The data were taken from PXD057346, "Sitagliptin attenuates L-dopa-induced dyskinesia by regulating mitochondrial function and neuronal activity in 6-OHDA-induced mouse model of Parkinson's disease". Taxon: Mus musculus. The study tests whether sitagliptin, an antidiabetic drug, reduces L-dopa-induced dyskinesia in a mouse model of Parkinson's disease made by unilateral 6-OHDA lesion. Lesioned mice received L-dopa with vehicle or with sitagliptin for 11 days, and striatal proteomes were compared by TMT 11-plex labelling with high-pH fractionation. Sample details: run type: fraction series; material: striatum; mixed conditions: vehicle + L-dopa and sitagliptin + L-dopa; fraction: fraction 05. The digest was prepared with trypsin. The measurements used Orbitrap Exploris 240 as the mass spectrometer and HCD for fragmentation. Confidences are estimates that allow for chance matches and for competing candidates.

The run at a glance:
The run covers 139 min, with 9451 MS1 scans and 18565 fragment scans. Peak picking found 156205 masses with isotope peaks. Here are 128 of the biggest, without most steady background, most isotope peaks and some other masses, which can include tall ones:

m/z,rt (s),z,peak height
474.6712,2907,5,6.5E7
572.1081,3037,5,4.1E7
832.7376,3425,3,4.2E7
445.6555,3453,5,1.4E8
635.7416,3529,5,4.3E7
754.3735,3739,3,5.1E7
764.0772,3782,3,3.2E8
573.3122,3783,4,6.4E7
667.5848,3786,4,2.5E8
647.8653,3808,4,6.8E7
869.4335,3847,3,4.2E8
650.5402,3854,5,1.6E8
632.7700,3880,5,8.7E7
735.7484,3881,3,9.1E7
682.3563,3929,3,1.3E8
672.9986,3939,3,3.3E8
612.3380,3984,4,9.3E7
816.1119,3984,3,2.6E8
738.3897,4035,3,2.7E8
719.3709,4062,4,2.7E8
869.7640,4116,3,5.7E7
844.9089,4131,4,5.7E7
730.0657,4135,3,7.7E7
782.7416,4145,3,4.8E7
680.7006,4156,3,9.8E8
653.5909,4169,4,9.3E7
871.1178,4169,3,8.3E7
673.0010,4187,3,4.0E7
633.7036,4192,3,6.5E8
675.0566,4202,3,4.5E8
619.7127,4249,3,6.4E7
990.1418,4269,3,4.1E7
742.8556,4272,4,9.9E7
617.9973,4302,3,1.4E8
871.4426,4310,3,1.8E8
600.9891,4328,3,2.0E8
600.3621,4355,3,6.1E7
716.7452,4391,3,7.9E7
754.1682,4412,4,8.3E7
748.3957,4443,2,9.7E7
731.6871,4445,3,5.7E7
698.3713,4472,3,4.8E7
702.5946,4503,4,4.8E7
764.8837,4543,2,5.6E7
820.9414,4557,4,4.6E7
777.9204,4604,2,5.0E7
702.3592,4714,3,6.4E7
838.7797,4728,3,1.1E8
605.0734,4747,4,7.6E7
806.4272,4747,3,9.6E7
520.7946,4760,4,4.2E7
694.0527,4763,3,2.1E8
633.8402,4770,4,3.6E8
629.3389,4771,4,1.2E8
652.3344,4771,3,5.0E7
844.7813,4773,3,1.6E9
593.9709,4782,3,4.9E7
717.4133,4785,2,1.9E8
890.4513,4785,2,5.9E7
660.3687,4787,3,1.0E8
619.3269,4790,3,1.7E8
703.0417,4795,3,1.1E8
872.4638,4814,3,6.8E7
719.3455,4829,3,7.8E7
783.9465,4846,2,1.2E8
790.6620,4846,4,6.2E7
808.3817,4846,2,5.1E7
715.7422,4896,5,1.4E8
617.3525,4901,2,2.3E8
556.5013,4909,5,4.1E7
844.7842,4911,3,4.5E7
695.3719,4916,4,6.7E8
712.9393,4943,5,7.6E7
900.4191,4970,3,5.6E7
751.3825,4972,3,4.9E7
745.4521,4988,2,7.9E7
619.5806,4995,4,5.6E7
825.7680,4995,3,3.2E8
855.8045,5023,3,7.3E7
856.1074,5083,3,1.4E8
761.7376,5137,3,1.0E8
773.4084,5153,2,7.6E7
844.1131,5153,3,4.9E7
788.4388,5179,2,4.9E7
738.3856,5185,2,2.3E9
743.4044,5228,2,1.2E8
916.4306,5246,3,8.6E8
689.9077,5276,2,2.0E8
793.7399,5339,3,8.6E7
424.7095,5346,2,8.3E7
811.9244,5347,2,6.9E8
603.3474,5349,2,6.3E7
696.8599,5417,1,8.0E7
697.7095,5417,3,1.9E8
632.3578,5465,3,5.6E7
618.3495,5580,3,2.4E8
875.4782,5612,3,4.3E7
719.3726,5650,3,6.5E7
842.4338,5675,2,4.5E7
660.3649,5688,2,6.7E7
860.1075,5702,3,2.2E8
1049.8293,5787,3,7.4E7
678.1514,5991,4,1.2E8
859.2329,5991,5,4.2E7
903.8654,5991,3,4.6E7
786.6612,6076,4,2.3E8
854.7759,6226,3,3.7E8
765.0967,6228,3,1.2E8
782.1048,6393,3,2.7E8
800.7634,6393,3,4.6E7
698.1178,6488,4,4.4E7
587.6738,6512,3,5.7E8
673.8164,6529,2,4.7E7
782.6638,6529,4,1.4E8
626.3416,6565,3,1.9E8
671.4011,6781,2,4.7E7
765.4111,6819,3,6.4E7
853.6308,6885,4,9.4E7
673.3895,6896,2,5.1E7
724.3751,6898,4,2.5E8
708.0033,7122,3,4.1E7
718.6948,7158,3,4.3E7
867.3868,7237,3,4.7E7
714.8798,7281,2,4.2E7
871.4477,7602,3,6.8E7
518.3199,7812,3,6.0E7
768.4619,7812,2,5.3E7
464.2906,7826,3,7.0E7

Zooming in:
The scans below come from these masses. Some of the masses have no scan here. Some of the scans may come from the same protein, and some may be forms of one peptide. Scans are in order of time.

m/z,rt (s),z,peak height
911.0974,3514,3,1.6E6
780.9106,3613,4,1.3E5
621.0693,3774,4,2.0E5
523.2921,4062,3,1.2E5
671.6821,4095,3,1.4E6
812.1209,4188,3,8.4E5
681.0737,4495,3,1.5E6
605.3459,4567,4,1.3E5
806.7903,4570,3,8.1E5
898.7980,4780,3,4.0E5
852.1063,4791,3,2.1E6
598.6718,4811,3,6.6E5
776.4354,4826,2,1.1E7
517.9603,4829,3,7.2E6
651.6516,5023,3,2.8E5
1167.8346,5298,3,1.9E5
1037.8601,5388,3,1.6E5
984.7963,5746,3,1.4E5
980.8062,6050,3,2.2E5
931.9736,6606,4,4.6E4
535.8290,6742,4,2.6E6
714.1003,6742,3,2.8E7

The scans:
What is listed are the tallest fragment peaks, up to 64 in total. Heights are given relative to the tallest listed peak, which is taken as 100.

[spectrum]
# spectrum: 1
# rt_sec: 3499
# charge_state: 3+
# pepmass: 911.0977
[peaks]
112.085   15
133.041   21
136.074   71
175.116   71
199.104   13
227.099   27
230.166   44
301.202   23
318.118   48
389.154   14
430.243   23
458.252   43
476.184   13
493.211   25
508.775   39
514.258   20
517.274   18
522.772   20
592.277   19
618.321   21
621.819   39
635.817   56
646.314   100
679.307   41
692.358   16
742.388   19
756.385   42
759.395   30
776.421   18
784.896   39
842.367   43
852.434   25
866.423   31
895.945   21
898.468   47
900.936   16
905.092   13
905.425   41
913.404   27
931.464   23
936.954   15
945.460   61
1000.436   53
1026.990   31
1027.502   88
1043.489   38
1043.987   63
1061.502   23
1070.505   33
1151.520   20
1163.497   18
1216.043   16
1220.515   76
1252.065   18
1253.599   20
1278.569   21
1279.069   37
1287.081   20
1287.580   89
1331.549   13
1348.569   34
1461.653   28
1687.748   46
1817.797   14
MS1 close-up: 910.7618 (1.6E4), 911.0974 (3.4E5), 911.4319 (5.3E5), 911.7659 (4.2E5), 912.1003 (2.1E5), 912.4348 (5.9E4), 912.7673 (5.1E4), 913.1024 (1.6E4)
Top candidate: (tmt)-AESELREPELQGYSAYSVSAC(cam)R
Match confidence: 99%
Peaks accounted for: 112.085 imm R-NH3; 133.041 imm C(cam); 136.074 imm Y; 175.116 y1; 199.104 int EP-CO; 227.099 int EP; 230.166 cleaved tag; 301.202 b1; 318.118 y2-NH3; 389.154 y3-NH3; 430.243 b2; 458.252 b6++; 476.184 y4-NH3; 493.211 y4; 514.258 b7-NH3++; 517.274 b3; 522.772 b7++; 592.277 y5; 618.321 a4; 635.817 b9++; 646.314 b4; 679.307 y6; 692.358 b10++; 756.385 b11++; 759.395 b5; 784.896 b12++; 842.367 y7; 866.423 b13++; 898.468 b6-NH3; 900.936 b14-H2O++; 905.092 p-H2O+++; 905.425 p-NH3+++; 913.404 y8; 936.954 b15-NH3++; 945.460 b15++; 1000.436 y9; 1026.990 b16++; 1027.502 b7-NH3; 1043.489 y18++; 1043.987 y18++ M+1; 1061.502 b17-H2O++; 1070.505 b17++; 1151.520 y20++; 1163.497 y10; 1216.043 y21++; 1220.515 y11; 1253.599 b9-NH3; 1331.549 y12-NH3; 1348.569 y12; 1461.653 y13; 1687.748 y15

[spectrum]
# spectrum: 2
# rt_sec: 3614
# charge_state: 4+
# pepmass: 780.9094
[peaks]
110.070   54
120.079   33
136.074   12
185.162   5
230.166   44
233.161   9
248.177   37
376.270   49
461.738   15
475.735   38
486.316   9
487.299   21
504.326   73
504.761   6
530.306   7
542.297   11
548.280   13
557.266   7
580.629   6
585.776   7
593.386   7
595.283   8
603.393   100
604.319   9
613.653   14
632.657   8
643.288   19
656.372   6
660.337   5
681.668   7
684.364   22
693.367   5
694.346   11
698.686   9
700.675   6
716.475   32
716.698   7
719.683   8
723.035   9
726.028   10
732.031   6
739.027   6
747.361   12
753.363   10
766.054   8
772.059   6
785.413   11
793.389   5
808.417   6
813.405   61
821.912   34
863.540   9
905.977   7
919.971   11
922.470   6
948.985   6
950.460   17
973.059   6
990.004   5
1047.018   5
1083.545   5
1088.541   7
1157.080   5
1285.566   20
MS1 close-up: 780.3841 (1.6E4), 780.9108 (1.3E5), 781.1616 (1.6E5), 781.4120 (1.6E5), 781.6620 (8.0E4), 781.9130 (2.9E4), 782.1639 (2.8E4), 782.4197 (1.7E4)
Top candidate: (tmt)-Q(-nh3)TLEEHYGDK(tmt)PVGM(ox)GGTFIVQK(tmt)
Match confidence: 70%
Peaks accounted for: 110.070 imm H; 120.079 imm F; 136.074 imm Y; 230.166 cleaved tag; 376.270 y1; 475.735 b6++; 486.316 y2-H2O; 487.299 y2-NH3; 504.326 y2; 530.306 int GDK(tmt); 548.280 b10+++; 557.266 b7++; 580.629 b11+++; 585.776 b8++; 603.393 y3; 613.653 b12+++; 632.657 b13+++; 643.288 b9++; 656.372 a4; 681.668 b14+++; 684.364 b4; 693.367 int YGDK(tmt); 700.675 b15+++; 716.475 y4; 719.683 b16+++; 753.363 b17+++; 785.413 a5; 813.405 b5; 821.912 b10++; 863.540 y5; 919.971 b12++; 922.470 a6; 950.460 b6; 1285.566 b9

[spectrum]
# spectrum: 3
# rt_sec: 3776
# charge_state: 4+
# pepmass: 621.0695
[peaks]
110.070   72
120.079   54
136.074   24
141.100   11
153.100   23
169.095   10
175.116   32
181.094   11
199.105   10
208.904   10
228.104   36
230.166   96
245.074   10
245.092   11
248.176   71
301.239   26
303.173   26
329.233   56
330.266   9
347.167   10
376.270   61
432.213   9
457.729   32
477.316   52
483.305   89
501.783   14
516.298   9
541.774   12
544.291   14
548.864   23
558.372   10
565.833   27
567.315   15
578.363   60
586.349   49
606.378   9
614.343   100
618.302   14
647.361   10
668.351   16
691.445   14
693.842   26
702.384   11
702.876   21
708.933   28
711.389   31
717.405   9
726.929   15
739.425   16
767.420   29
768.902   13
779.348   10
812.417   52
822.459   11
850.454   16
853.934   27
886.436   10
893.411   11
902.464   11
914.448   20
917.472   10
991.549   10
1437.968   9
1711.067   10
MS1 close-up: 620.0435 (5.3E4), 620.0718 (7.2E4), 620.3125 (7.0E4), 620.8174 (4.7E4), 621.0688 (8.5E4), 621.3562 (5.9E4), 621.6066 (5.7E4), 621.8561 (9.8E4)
Top candidate: (tmt)-VPGMPM(ox)SDQYVK(tmt)LEEQR
Match confidence: 95%
Peaks accounted for: 136.074 imm Y; 175.116 y1; 230.166 cleaved tag; 301.239 a1; 303.173 y2; 329.233 b1; 432.213 y3; 483.305 b3; 516.298 y6++; 565.833 y7++; 586.349 a4; 614.343 b4; 647.361 y8++; 702.384 y9-H2O++; 702.876 y9-NH3++; 711.389 y9++; 768.902 y10++; 812.417 y11++

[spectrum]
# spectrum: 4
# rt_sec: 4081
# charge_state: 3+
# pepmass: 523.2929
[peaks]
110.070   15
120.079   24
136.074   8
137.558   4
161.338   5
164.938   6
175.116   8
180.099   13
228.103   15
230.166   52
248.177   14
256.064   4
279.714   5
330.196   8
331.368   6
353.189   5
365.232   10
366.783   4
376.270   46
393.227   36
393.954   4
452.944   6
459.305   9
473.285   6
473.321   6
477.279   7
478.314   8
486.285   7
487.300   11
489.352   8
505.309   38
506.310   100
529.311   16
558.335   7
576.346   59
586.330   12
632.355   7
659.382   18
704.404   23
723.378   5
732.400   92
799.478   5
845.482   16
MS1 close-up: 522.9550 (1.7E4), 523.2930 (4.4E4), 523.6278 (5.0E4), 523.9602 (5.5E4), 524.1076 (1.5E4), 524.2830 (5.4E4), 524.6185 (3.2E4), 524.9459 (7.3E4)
Top candidate: (tmt)-YLPELM(ox)AEK(tmt)
Match confidence: 99%
Peaks accounted for: 136.074 imm Y; 230.166 cleaved tag; 353.189 y4-H2O++; 365.232 a1; 376.270 y1; 393.227 b1; 478.314 a2; 487.300 y2-H2O; 505.309 y2; 506.310 b2; 558.335 y3-H2O; 576.346 y3; 659.382 y4-CH4SO; 704.404 a4; 723.378 y4; 732.400 b4; 845.482 b5

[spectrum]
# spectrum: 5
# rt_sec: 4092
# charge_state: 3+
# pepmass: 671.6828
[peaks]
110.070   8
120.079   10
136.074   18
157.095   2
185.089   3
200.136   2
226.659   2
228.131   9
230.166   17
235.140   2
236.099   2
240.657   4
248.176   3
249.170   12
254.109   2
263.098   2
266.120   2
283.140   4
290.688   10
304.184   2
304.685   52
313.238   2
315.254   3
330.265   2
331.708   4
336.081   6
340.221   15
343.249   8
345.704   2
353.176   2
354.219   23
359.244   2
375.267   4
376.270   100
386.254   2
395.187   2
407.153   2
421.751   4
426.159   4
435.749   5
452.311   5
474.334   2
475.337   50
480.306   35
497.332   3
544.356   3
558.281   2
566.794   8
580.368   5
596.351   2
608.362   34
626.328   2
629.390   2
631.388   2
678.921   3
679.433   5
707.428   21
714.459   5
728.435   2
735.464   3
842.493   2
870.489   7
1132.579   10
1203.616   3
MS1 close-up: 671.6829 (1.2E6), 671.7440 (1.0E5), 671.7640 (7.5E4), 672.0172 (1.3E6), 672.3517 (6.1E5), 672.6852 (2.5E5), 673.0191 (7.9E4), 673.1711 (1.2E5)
Top candidate: (tmt)-LHQVYFDAPSC(triox)VK(tmt)
Match confidence: 90%
Peaks accounted for: 110.070 imm H; 120.079 imm F; 136.074 imm Y; 157.095 int PS-CO; 185.089 int PS; 200.136 int QV-CO; 228.131 int QV; 230.166 cleaved tag; 240.657 b2++; 263.098 int FD; 266.120 int HQ; 304.685 b3++; 315.254 a1; 336.081 int PSC(triox); 343.249 b1; 345.704 b4-NH3++; 354.219 b4++; 359.244 y1-NH3; 376.270 y1; 426.159 int YFD; 435.749 b5++; 452.311 a2; 475.337 y2; 480.306 b2; 558.281 b7-NH3++; 566.794 b7++; 580.368 a3; 608.362 b3; 626.328 y3; 679.433 a4; 707.428 b4; 842.493 a5; 870.489 b5; 1132.579 b7; 1203.616 b8

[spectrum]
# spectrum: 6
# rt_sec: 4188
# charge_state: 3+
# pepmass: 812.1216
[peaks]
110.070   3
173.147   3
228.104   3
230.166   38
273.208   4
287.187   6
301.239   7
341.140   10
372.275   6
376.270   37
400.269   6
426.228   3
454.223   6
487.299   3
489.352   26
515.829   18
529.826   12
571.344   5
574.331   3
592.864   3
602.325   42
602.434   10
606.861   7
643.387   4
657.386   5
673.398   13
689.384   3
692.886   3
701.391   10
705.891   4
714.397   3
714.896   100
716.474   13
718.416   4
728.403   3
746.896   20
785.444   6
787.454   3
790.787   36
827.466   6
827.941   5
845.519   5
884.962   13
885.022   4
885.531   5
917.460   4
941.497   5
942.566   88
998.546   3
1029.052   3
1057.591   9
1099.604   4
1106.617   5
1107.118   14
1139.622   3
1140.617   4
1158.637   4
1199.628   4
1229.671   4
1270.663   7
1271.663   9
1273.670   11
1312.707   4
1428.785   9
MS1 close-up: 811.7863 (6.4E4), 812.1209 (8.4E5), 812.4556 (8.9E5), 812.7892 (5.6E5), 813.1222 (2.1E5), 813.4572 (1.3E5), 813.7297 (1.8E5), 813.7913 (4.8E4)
Top candidate: (tmt)-GLSDVK(tmt)M(ox)ATDPENIIK(tmt)
Match confidence: 99%
Peaks accounted for: 230.166 cleaved tag; 287.187 b1; 341.140 int PEN; 372.275 a2; 376.270 y1; 400.269 b2; 454.223 int PENI; 487.299 b3; 489.352 y2; 529.826 b6++; 574.331 a4; 602.325 b4; 602.434 y3; 673.398 a5; 689.384 b9++; 701.391 b5; 716.474 y4; 746.896 b10++; 790.787 p-CH4SO+++; 845.519 y5; 942.566 y6; 1057.591 y7; 1140.617 y8-H2O; 1158.637 y8; 1229.671 y9; 1312.707 y10-CH4SO; 1428.785 b10-CH4SO

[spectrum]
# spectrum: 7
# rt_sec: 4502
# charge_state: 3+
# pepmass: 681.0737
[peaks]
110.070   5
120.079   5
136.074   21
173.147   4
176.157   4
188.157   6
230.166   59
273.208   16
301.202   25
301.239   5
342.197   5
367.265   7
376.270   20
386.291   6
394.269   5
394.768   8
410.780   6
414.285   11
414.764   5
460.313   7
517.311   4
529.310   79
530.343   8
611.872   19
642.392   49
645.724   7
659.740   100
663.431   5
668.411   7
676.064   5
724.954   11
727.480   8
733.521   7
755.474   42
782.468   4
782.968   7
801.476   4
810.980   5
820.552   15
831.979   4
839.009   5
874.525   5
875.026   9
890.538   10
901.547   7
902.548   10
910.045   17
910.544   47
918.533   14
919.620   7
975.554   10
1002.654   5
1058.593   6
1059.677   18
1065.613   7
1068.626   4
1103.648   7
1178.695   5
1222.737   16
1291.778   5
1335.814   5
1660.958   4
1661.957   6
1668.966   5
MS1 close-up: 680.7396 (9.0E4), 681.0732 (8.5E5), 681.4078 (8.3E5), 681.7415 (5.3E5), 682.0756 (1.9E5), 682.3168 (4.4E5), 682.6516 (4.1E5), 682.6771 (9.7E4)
Top candidate: (tmt)-ALDLLYGM(ox)VSK(tmt)K(tmt)
Match confidence: 99%
Peaks accounted for: 136.074 imm Y; 230.166 cleaved tag; 273.208 a1; 301.202 b1; 342.197 int LDL; 367.265 y2++; 376.270 y1; 386.291 a2; 410.780 y3++; 414.285 b2; 460.313 y4++; 529.310 b3; 642.392 b4; 659.740 p-CH4SO+++; 727.480 a5; 733.521 y2; 755.474 b5; 820.552 y3; 890.538 a6; 918.533 b6; 919.620 y4; 975.554 b7; 1002.654 y5-CH4SO; 1058.593 b8-CH4SO; 1059.677 y6-CH4SO; 1222.737 y7-CH4SO; 1335.814 y8-CH4SO

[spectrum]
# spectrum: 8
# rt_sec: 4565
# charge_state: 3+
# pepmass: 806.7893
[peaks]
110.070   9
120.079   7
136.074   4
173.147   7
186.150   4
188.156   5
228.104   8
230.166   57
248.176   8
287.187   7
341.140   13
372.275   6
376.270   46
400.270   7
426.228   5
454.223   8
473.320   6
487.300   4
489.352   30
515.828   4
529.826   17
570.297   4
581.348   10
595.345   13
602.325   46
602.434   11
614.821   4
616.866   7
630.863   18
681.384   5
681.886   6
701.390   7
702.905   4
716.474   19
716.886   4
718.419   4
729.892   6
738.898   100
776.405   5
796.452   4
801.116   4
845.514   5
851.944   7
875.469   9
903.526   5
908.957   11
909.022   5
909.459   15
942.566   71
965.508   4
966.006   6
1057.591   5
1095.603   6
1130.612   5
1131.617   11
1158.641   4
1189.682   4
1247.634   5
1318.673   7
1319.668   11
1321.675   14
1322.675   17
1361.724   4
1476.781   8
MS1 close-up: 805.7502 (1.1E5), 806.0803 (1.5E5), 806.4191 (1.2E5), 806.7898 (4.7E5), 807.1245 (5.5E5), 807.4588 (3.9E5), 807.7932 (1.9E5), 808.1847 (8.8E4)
Against scan 6, this peptide measures about 16.00 Da lighter. The peaks in common include that scan's y1, y2, y3, y4, y5, y6, y7 and y8. Shifted by that mass, divided by the ion's charge: scan 6's b9++ to 681.384, b10++ to 738.898.
Top candidate: (tmt)-GLSDVK(tmt)MATDPENIIK(tmt)
Match confidence: 99%
Peaks accounted for: 230.166 cleaved tag; 287.187 b1; 341.140 int PEN; 372.275 a2; 376.270 y1; 400.270 b2; 454.223 int PENI; 487.300 b3; 489.352 y2; 529.826 b6++; 595.345 b7++; 602.325 b4; 602.434 y3; 630.863 b8++; 681.384 b9++; 681.886 b9++ M+1; 701.390 b5; 716.474 y4; 729.892 b10-H2O++; 738.898 b10++; 801.116 p-NH3+++; 845.514 y5; 851.944 b12++; 908.957 b13++; 909.022 y12++; 909.459 b13++ M+1; 942.566 y6; 965.508 b14++; 966.006 b14++ M+1; 1057.591 y7; 1158.641 y8; 1189.682 b7; 1476.781 b10

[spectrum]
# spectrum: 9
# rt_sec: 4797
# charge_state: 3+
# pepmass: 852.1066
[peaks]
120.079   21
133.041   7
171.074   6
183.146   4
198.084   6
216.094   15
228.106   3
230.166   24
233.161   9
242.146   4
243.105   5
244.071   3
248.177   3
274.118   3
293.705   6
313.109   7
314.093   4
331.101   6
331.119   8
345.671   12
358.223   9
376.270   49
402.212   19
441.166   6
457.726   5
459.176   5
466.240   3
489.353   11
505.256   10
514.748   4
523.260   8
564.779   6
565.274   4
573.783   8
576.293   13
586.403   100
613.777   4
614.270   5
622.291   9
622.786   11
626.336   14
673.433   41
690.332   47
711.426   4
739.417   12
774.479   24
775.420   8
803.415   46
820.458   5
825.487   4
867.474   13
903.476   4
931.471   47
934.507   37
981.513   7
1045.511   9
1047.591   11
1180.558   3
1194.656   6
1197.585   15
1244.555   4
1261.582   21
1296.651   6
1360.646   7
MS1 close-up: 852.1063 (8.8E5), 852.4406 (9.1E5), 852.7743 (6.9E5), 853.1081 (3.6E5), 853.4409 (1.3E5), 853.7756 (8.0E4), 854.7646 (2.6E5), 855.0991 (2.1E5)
Top candidate: (tmt)-QM(ox)ANLQNTDVFIC(cam)TSPIK(tmt)
Match confidence: 99%
Peaks accounted for: 120.079 imm F; 133.041 imm C(cam); 198.084 int NT-H2O; 216.094 int NT; 230.166 cleaved tag; 242.146 int LQ; 243.105 int QN; 274.118 int IC(cam); 293.705 y3++; 313.109 int NTD-H2O; 331.119 int NTD; 358.223 b1; 376.270 y1; 459.176 int QNTD; 489.353 y2; 505.256 b2; 576.293 b3; 586.403 y3; 626.336 b4-CH4SO; 673.433 y4; 690.332 b4; 739.417 b5-CH4SO; 774.479 y5; 775.420 a5; 803.415 b5; 867.474 b6-CH4SO; 903.476 a6; 931.471 b6; 934.507 y6; 981.513 b7-CH4SO; 1045.511 b7; 1047.591 y7; 1194.656 y8; 1197.585 b9-CH4SO; 1244.555 b9-NH3; 1261.582 b9; 1296.651 b10-CH4SO; 1360.646 b10

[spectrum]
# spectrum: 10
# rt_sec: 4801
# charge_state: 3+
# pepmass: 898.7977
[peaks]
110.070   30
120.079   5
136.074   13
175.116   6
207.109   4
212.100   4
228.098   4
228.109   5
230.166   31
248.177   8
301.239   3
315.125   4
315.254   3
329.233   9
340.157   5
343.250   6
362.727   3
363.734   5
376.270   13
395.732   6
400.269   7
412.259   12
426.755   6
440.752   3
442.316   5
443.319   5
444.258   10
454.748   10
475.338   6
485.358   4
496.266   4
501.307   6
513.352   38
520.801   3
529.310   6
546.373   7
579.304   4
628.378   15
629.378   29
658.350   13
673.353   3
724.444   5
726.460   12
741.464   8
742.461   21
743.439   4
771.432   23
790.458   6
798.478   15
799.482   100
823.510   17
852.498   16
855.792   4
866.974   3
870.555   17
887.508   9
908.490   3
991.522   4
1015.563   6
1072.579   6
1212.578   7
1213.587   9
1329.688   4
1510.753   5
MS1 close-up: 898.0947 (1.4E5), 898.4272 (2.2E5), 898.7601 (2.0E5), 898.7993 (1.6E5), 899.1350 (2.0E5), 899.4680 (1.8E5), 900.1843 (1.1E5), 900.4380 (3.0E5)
Top candidate: (tmt)-GLLPNQYGQEVYDTPPM(ox)AVK(tmt)
Match confidence: 99%
Peaks accounted for: 136.074 imm Y; 230.166 cleaved tag; 315.125 int GQE; 340.157 int PNQ; 363.734 y5-CH4SO++; 376.270 y1; 395.732 y5++; 400.269 b2; 412.259 y6-CH4SO++; 444.258 y6++; 475.338 y2; 485.358 a3; 513.352 b3; 546.373 y3; 724.444 b5; 726.460 y5-CH4SO; 790.458 y5; 823.510 y6-CH4SO; 852.498 b6; 887.508 y6; 1015.563 b7; 1072.579 b8; 1329.688 b10

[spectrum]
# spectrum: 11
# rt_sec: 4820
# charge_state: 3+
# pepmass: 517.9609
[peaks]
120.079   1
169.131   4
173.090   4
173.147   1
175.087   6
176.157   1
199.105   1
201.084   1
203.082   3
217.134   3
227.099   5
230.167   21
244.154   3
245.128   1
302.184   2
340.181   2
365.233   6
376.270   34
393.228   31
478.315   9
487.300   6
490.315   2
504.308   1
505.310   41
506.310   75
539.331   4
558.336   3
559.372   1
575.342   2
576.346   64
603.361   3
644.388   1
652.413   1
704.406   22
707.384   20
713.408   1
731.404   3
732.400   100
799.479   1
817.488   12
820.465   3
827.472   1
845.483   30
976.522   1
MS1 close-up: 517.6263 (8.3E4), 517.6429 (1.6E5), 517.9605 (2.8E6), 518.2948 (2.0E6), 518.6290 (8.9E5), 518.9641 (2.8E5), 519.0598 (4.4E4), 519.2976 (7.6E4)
Compared with scan 4, this peptide measures about 16.00 Da lighter. The peaks in common include scan 4's b1, b2, b4, b5, y1, y2 and y3. Moved by the same mass: that scan's y4 to 707.384.
Top candidate: (tmt)-YLPELMAEK(tmt)
Match confidence: 99%
Peaks accounted for: 173.090 int AE-CO; 175.087 int MA-CO; 199.105 int PE-CO; 201.084 int AE; 203.082 int MA; 217.134 int LM-CO; 227.099 int PE; 230.167 cleaved tag; 244.154 y2-H2O++; 245.128 int LM; 340.181 int LPE; 365.233 a1; 376.270 y1; 393.228 b1; 478.315 a2; 487.300 y2-H2O; 505.310 y2; 506.310 b2; 558.336 y3-H2O; 576.346 y3; 603.361 b3; 704.406 a4; 707.384 y4; 732.400 b4; 817.488 a5; 820.465 y5; 827.472 b5-H2O; 845.483 b5; 976.522 b6

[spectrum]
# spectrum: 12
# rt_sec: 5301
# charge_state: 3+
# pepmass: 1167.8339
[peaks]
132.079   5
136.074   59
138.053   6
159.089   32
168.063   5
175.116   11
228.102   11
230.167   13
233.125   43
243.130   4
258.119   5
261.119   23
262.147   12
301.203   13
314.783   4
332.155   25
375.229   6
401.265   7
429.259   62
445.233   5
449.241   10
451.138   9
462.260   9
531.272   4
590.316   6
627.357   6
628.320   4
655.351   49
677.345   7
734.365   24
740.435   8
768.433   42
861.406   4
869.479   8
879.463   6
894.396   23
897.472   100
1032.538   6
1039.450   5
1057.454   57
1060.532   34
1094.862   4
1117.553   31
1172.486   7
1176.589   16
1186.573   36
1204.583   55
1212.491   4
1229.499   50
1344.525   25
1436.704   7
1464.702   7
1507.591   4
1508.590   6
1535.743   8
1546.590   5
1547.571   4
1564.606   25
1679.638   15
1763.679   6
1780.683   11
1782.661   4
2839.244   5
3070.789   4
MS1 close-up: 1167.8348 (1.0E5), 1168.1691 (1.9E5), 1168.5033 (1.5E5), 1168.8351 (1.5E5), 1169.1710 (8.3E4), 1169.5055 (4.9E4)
Top candidate: (tmt)-AQPELEYGSPYAWTN(deam)GYDGDYC(cam)GSQSLSR
Match confidence: 90%
Peaks accounted for: 136.074 imm Y; 159.089 imm W; 175.116 y1; 230.167 cleaved tag; 233.125 int PY-CO; 243.130 int EL; 258.119 int AW; 261.119 int PY; 262.147 y2; 301.203 b1; 332.155 int PYA; 375.229 y3; 401.265 a2; 429.259 b2; 445.233 y4-NH3; 451.138 int N(deam)GYD; 462.260 y4; 590.316 y5; 627.357 a4; 655.351 b4; 677.345 y6; 734.365 y7; 740.435 a5; 768.433 b5; 869.479 a6; 879.463 b6-H2O; 894.396 y8; 897.472 b6; 1032.538 a7; 1039.450 y9-H2O; 1057.454 y9; 1060.532 b7; 1117.553 b8; 1172.486 y10; 1176.589 a9; 1186.573 b9-H2O; 1204.583 b9; 1229.499 y11; 1344.525 y12; 1436.704 a11; 1464.702 b11; 1507.591 y13; 1508.590 y13 M+1; 1535.743 b12; 1546.590 y14-H2O; 1547.571 y14-NH3; 1564.606 y14; 1679.638 y15; 1780.683 y16

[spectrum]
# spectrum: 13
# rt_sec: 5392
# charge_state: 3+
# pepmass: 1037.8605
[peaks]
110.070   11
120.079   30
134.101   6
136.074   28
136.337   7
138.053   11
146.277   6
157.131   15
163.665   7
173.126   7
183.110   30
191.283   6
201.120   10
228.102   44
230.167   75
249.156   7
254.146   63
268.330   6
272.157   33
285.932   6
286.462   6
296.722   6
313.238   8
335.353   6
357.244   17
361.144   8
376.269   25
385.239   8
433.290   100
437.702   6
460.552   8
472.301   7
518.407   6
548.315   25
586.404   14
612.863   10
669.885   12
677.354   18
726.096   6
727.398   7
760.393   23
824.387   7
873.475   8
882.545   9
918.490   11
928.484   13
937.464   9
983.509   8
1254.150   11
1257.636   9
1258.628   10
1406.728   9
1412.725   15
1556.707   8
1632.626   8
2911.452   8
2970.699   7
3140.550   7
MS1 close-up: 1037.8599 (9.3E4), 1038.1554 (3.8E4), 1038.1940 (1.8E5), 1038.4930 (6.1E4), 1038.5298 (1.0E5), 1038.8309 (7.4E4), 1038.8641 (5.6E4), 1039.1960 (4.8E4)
Top candidate: none found

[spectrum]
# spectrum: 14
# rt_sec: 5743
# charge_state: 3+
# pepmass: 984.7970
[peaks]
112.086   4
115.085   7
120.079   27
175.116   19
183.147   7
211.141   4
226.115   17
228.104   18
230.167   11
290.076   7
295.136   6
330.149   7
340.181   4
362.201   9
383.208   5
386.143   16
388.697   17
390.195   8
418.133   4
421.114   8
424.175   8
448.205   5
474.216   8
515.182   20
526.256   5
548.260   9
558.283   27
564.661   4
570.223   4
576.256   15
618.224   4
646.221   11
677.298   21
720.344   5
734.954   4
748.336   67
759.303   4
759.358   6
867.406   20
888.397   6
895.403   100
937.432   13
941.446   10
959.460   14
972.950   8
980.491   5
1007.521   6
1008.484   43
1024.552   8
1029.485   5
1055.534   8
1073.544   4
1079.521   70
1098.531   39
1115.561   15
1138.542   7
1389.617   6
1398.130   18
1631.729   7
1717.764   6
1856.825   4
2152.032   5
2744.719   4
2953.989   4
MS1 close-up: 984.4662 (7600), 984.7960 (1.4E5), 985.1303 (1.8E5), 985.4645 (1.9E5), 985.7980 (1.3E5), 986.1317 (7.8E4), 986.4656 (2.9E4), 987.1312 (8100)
Top candidate: (tmt)-C(cam)GETAFIAPQC(cam)EMIPIEWVC(cam)RR
Match confidence: 90%
Peaks accounted for: 112.086 imm R-NH3; 120.079 imm F; 175.116 y1; 183.147 int IP-CO; 211.141 int IP; 226.115 int PQ; 230.167 cleaved tag; 290.076 int C(cam)E; 340.181 int PIE; 362.201 a1; 386.143 int PQC(cam); 388.697 y5++; 390.195 b1; 418.133 int QC(cam)E; 421.114 int C(cam)EM; 474.216 y3-NH3; 515.182 int PQC(cam)E; 526.256 int PIEW; 548.260 a3; 558.283 y8++; 576.256 b3; 646.221 int PQC(cam)EM; 677.298 b4; 720.344 a5; 748.336 b5; 759.303 int PQC(cam)EMI; 759.358 y5-NH3; 867.406 a6; 888.397 y6-NH3; 895.403 b6; 937.432 y14++; 972.950 y15++; 980.491 a7; 1008.484 b7; 1029.485 y16++; 1079.521 b8; 1098.531 y8-NH3; 1115.561 y8; 1138.542 y18++; 1631.729 y12-NH3; 1856.825 y14-NH3

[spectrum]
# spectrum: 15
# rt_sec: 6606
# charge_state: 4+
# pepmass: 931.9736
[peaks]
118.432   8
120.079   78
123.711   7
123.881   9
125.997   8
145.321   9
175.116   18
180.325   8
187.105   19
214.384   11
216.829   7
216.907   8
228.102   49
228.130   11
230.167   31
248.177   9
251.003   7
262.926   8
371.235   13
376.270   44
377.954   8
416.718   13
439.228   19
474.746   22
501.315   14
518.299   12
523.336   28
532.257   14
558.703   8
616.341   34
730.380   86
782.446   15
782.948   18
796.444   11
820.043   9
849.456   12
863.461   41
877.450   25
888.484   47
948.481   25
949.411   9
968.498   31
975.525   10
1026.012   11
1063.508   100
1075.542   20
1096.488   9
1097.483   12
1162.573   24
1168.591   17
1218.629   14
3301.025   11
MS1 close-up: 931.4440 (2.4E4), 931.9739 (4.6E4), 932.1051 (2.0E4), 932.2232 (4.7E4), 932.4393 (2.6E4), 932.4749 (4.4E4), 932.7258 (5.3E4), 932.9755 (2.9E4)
Top candidate: (tmt)-GLTDNFADVQVSVVDC(cam)PDLTK(tmt)EPFTFPVR
Match confidence: 99%
Peaks accounted for: 120.079 imm F; 175.116 y1; 187.105 int VS; 228.130 int VQ; 230.167 cleaved tag; 371.235 y3; 501.315 b3; 518.299 y4; 616.341 b4; 730.380 b5; 782.446 y11++; 782.948 y11++ M+1; 849.456 a6; 863.461 y7; 877.450 b6; 888.484 y13++; 948.481 b7; 968.498 y14++; 1026.012 y15++; 1063.508 b8; 1075.542 y16++; 1162.573 b9; 1168.591 y18++

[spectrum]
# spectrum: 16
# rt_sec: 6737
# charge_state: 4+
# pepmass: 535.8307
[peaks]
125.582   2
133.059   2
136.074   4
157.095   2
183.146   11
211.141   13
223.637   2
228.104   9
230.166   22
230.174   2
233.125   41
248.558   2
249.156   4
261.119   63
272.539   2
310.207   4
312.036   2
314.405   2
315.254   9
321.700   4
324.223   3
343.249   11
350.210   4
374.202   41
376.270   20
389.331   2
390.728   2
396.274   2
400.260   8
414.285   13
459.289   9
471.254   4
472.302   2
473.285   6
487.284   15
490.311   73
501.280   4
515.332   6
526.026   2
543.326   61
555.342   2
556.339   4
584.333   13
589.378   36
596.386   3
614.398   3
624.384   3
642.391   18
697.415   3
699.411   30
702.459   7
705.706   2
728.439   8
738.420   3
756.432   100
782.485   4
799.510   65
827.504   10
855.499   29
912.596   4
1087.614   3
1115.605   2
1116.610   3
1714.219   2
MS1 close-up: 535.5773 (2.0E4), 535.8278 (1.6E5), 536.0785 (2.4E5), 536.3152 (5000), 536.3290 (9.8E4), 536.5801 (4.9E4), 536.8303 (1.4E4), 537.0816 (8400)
Top candidate: (tmt)-IAEVGGVPYLLPLVNK(tmt)
Match confidence: 90%
Peaks accounted for: 136.074 imm Y; 157.095 int VG; 183.146 int LP-CO; 211.141 int LP; 230.166 cleaved tag; 233.125 int PY-CO; 261.119 int PY; 310.207 int PLV; 315.254 a1; 324.223 int LLP; 343.249 b1; 374.202 int PYL; 376.270 y1; 396.274 b2-H2O; 400.260 y5++; 414.285 b2; 472.302 y2-H2O; 473.285 y2-NH3; 487.284 int PYLL; 490.311 y2; 515.332 a3; 543.326 b3; 584.333 int PYLLP; 589.378 y3; 614.398 a4; 624.384 b4-H2O; 642.391 b4; 697.415 int PYLLPL; 699.411 b5; 702.459 y4; 728.439 a6; 738.420 b6-H2O; 756.432 b6; 782.485 y5-NH3; 799.510 y5; 827.504 a7; 855.499 b7; 912.596 y6; 1087.614 a9; 1115.605 b9; 1116.610 b9 M+1

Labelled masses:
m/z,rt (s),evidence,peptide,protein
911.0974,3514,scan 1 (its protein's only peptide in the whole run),(tmt)-AESELREPELQGYSAYSVSAC(cam)R,Asic4 (rests on one peptide)
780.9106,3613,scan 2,(tmt)-Q(-nh3)TLEEHYGDK(tmt)PVGM(ox)GGTFIVQK(tmt) (uncertain),"Ester hydrolase C11orf54 homolog (Q91V76), if the peptide is right"
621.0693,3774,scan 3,(tmt)-VPGMPM(ox)SDQYVK(tmt)LEEQR,Ap3d1
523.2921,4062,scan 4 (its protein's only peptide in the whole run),(tmt)-YLPELM(ox)AEK(tmt),Khdrbs3 (or a close relative) (rests on one peptide)
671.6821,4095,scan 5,(tmt)-LHQVYFDAPSC(triox)VK(tmt),Syp
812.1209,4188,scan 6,(tmt)-GLSDVK(tmt)M(ox)ATDPENIIK(tmt),Syp
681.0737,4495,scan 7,(tmt)-ALDLLYGM(ox)VSK(tmt)K(tmt),Ap3d1
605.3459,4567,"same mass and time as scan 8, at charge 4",(tmt)-GLSDVK(tmt)MATDPENIIK(tmt),Syp
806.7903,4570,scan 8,(tmt)-GLSDVK(tmt)MATDPENIIK(tmt),Syp
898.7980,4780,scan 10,(tmt)-GLLPNQYGQEVYDTPPM(ox)AVK(tmt),Bcar1
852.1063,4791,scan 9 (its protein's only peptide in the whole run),(tmt)-QM(ox)ANLQNTDVFIC(cam)TSPIK(tmt),Nt5m (rests on one peptide)
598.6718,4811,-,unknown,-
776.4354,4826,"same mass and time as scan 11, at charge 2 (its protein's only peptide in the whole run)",(tmt)-YLPELMAEK(tmt),Khdrbs3 (or a close relative) (rests on one peptide)
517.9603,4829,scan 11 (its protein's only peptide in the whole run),(tmt)-YLPELMAEK(tmt),Khdrbs3 (or a close relative) (rests on one peptide)
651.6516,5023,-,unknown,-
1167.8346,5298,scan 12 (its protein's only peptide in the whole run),(tmt)-AQPELEYGSPYAWTN(deam)GYDGDYC(cam)GSQSLSR,Lrrfip1 (rests on one peptide)
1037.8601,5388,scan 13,unknown,-
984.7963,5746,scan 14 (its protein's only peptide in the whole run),(tmt)-C(cam)GETAFIAPQC(cam)EMIPIEWVC(cam)RR,Paics (rests on one peptide)
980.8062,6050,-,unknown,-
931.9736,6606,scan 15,(tmt)-GLTDNFADVQVSVVDC(cam)PDLTK(tmt)EPFTFPVR,Ester hydrolase C11orf54 homolog (Q91V76)
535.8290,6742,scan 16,(tmt)-IAEVGGVPYLLPLVNK(tmt),Ester hydrolase C11orf54 homolog (Q91V76)
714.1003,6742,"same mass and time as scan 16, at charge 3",(tmt)-IAEVGGVPYLLPLVNK(tmt),Ester hydrolase C11orf54 homolog (Q91V76)

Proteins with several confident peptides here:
- Scans 3 and 7: 2 peptides of AP-3 complex subunit delta-1 (Ap3d1, O54774). These scans cover residues 360-371 and 715-731 of its 1199 residues.
- Scans 5, 6 and 8: 2 peptides of Synaptophysin (Syp, Q62277). These scans cover residues 77-89 and 164-179 of its 314 residues.
- Scans 15 and 16: 2 peptides of Ester hydrolase C11orf54 homolog (Q91V76). These scans cover residues 23-51 and 59-74 of its 315 residues. Scan 2 may belong here too.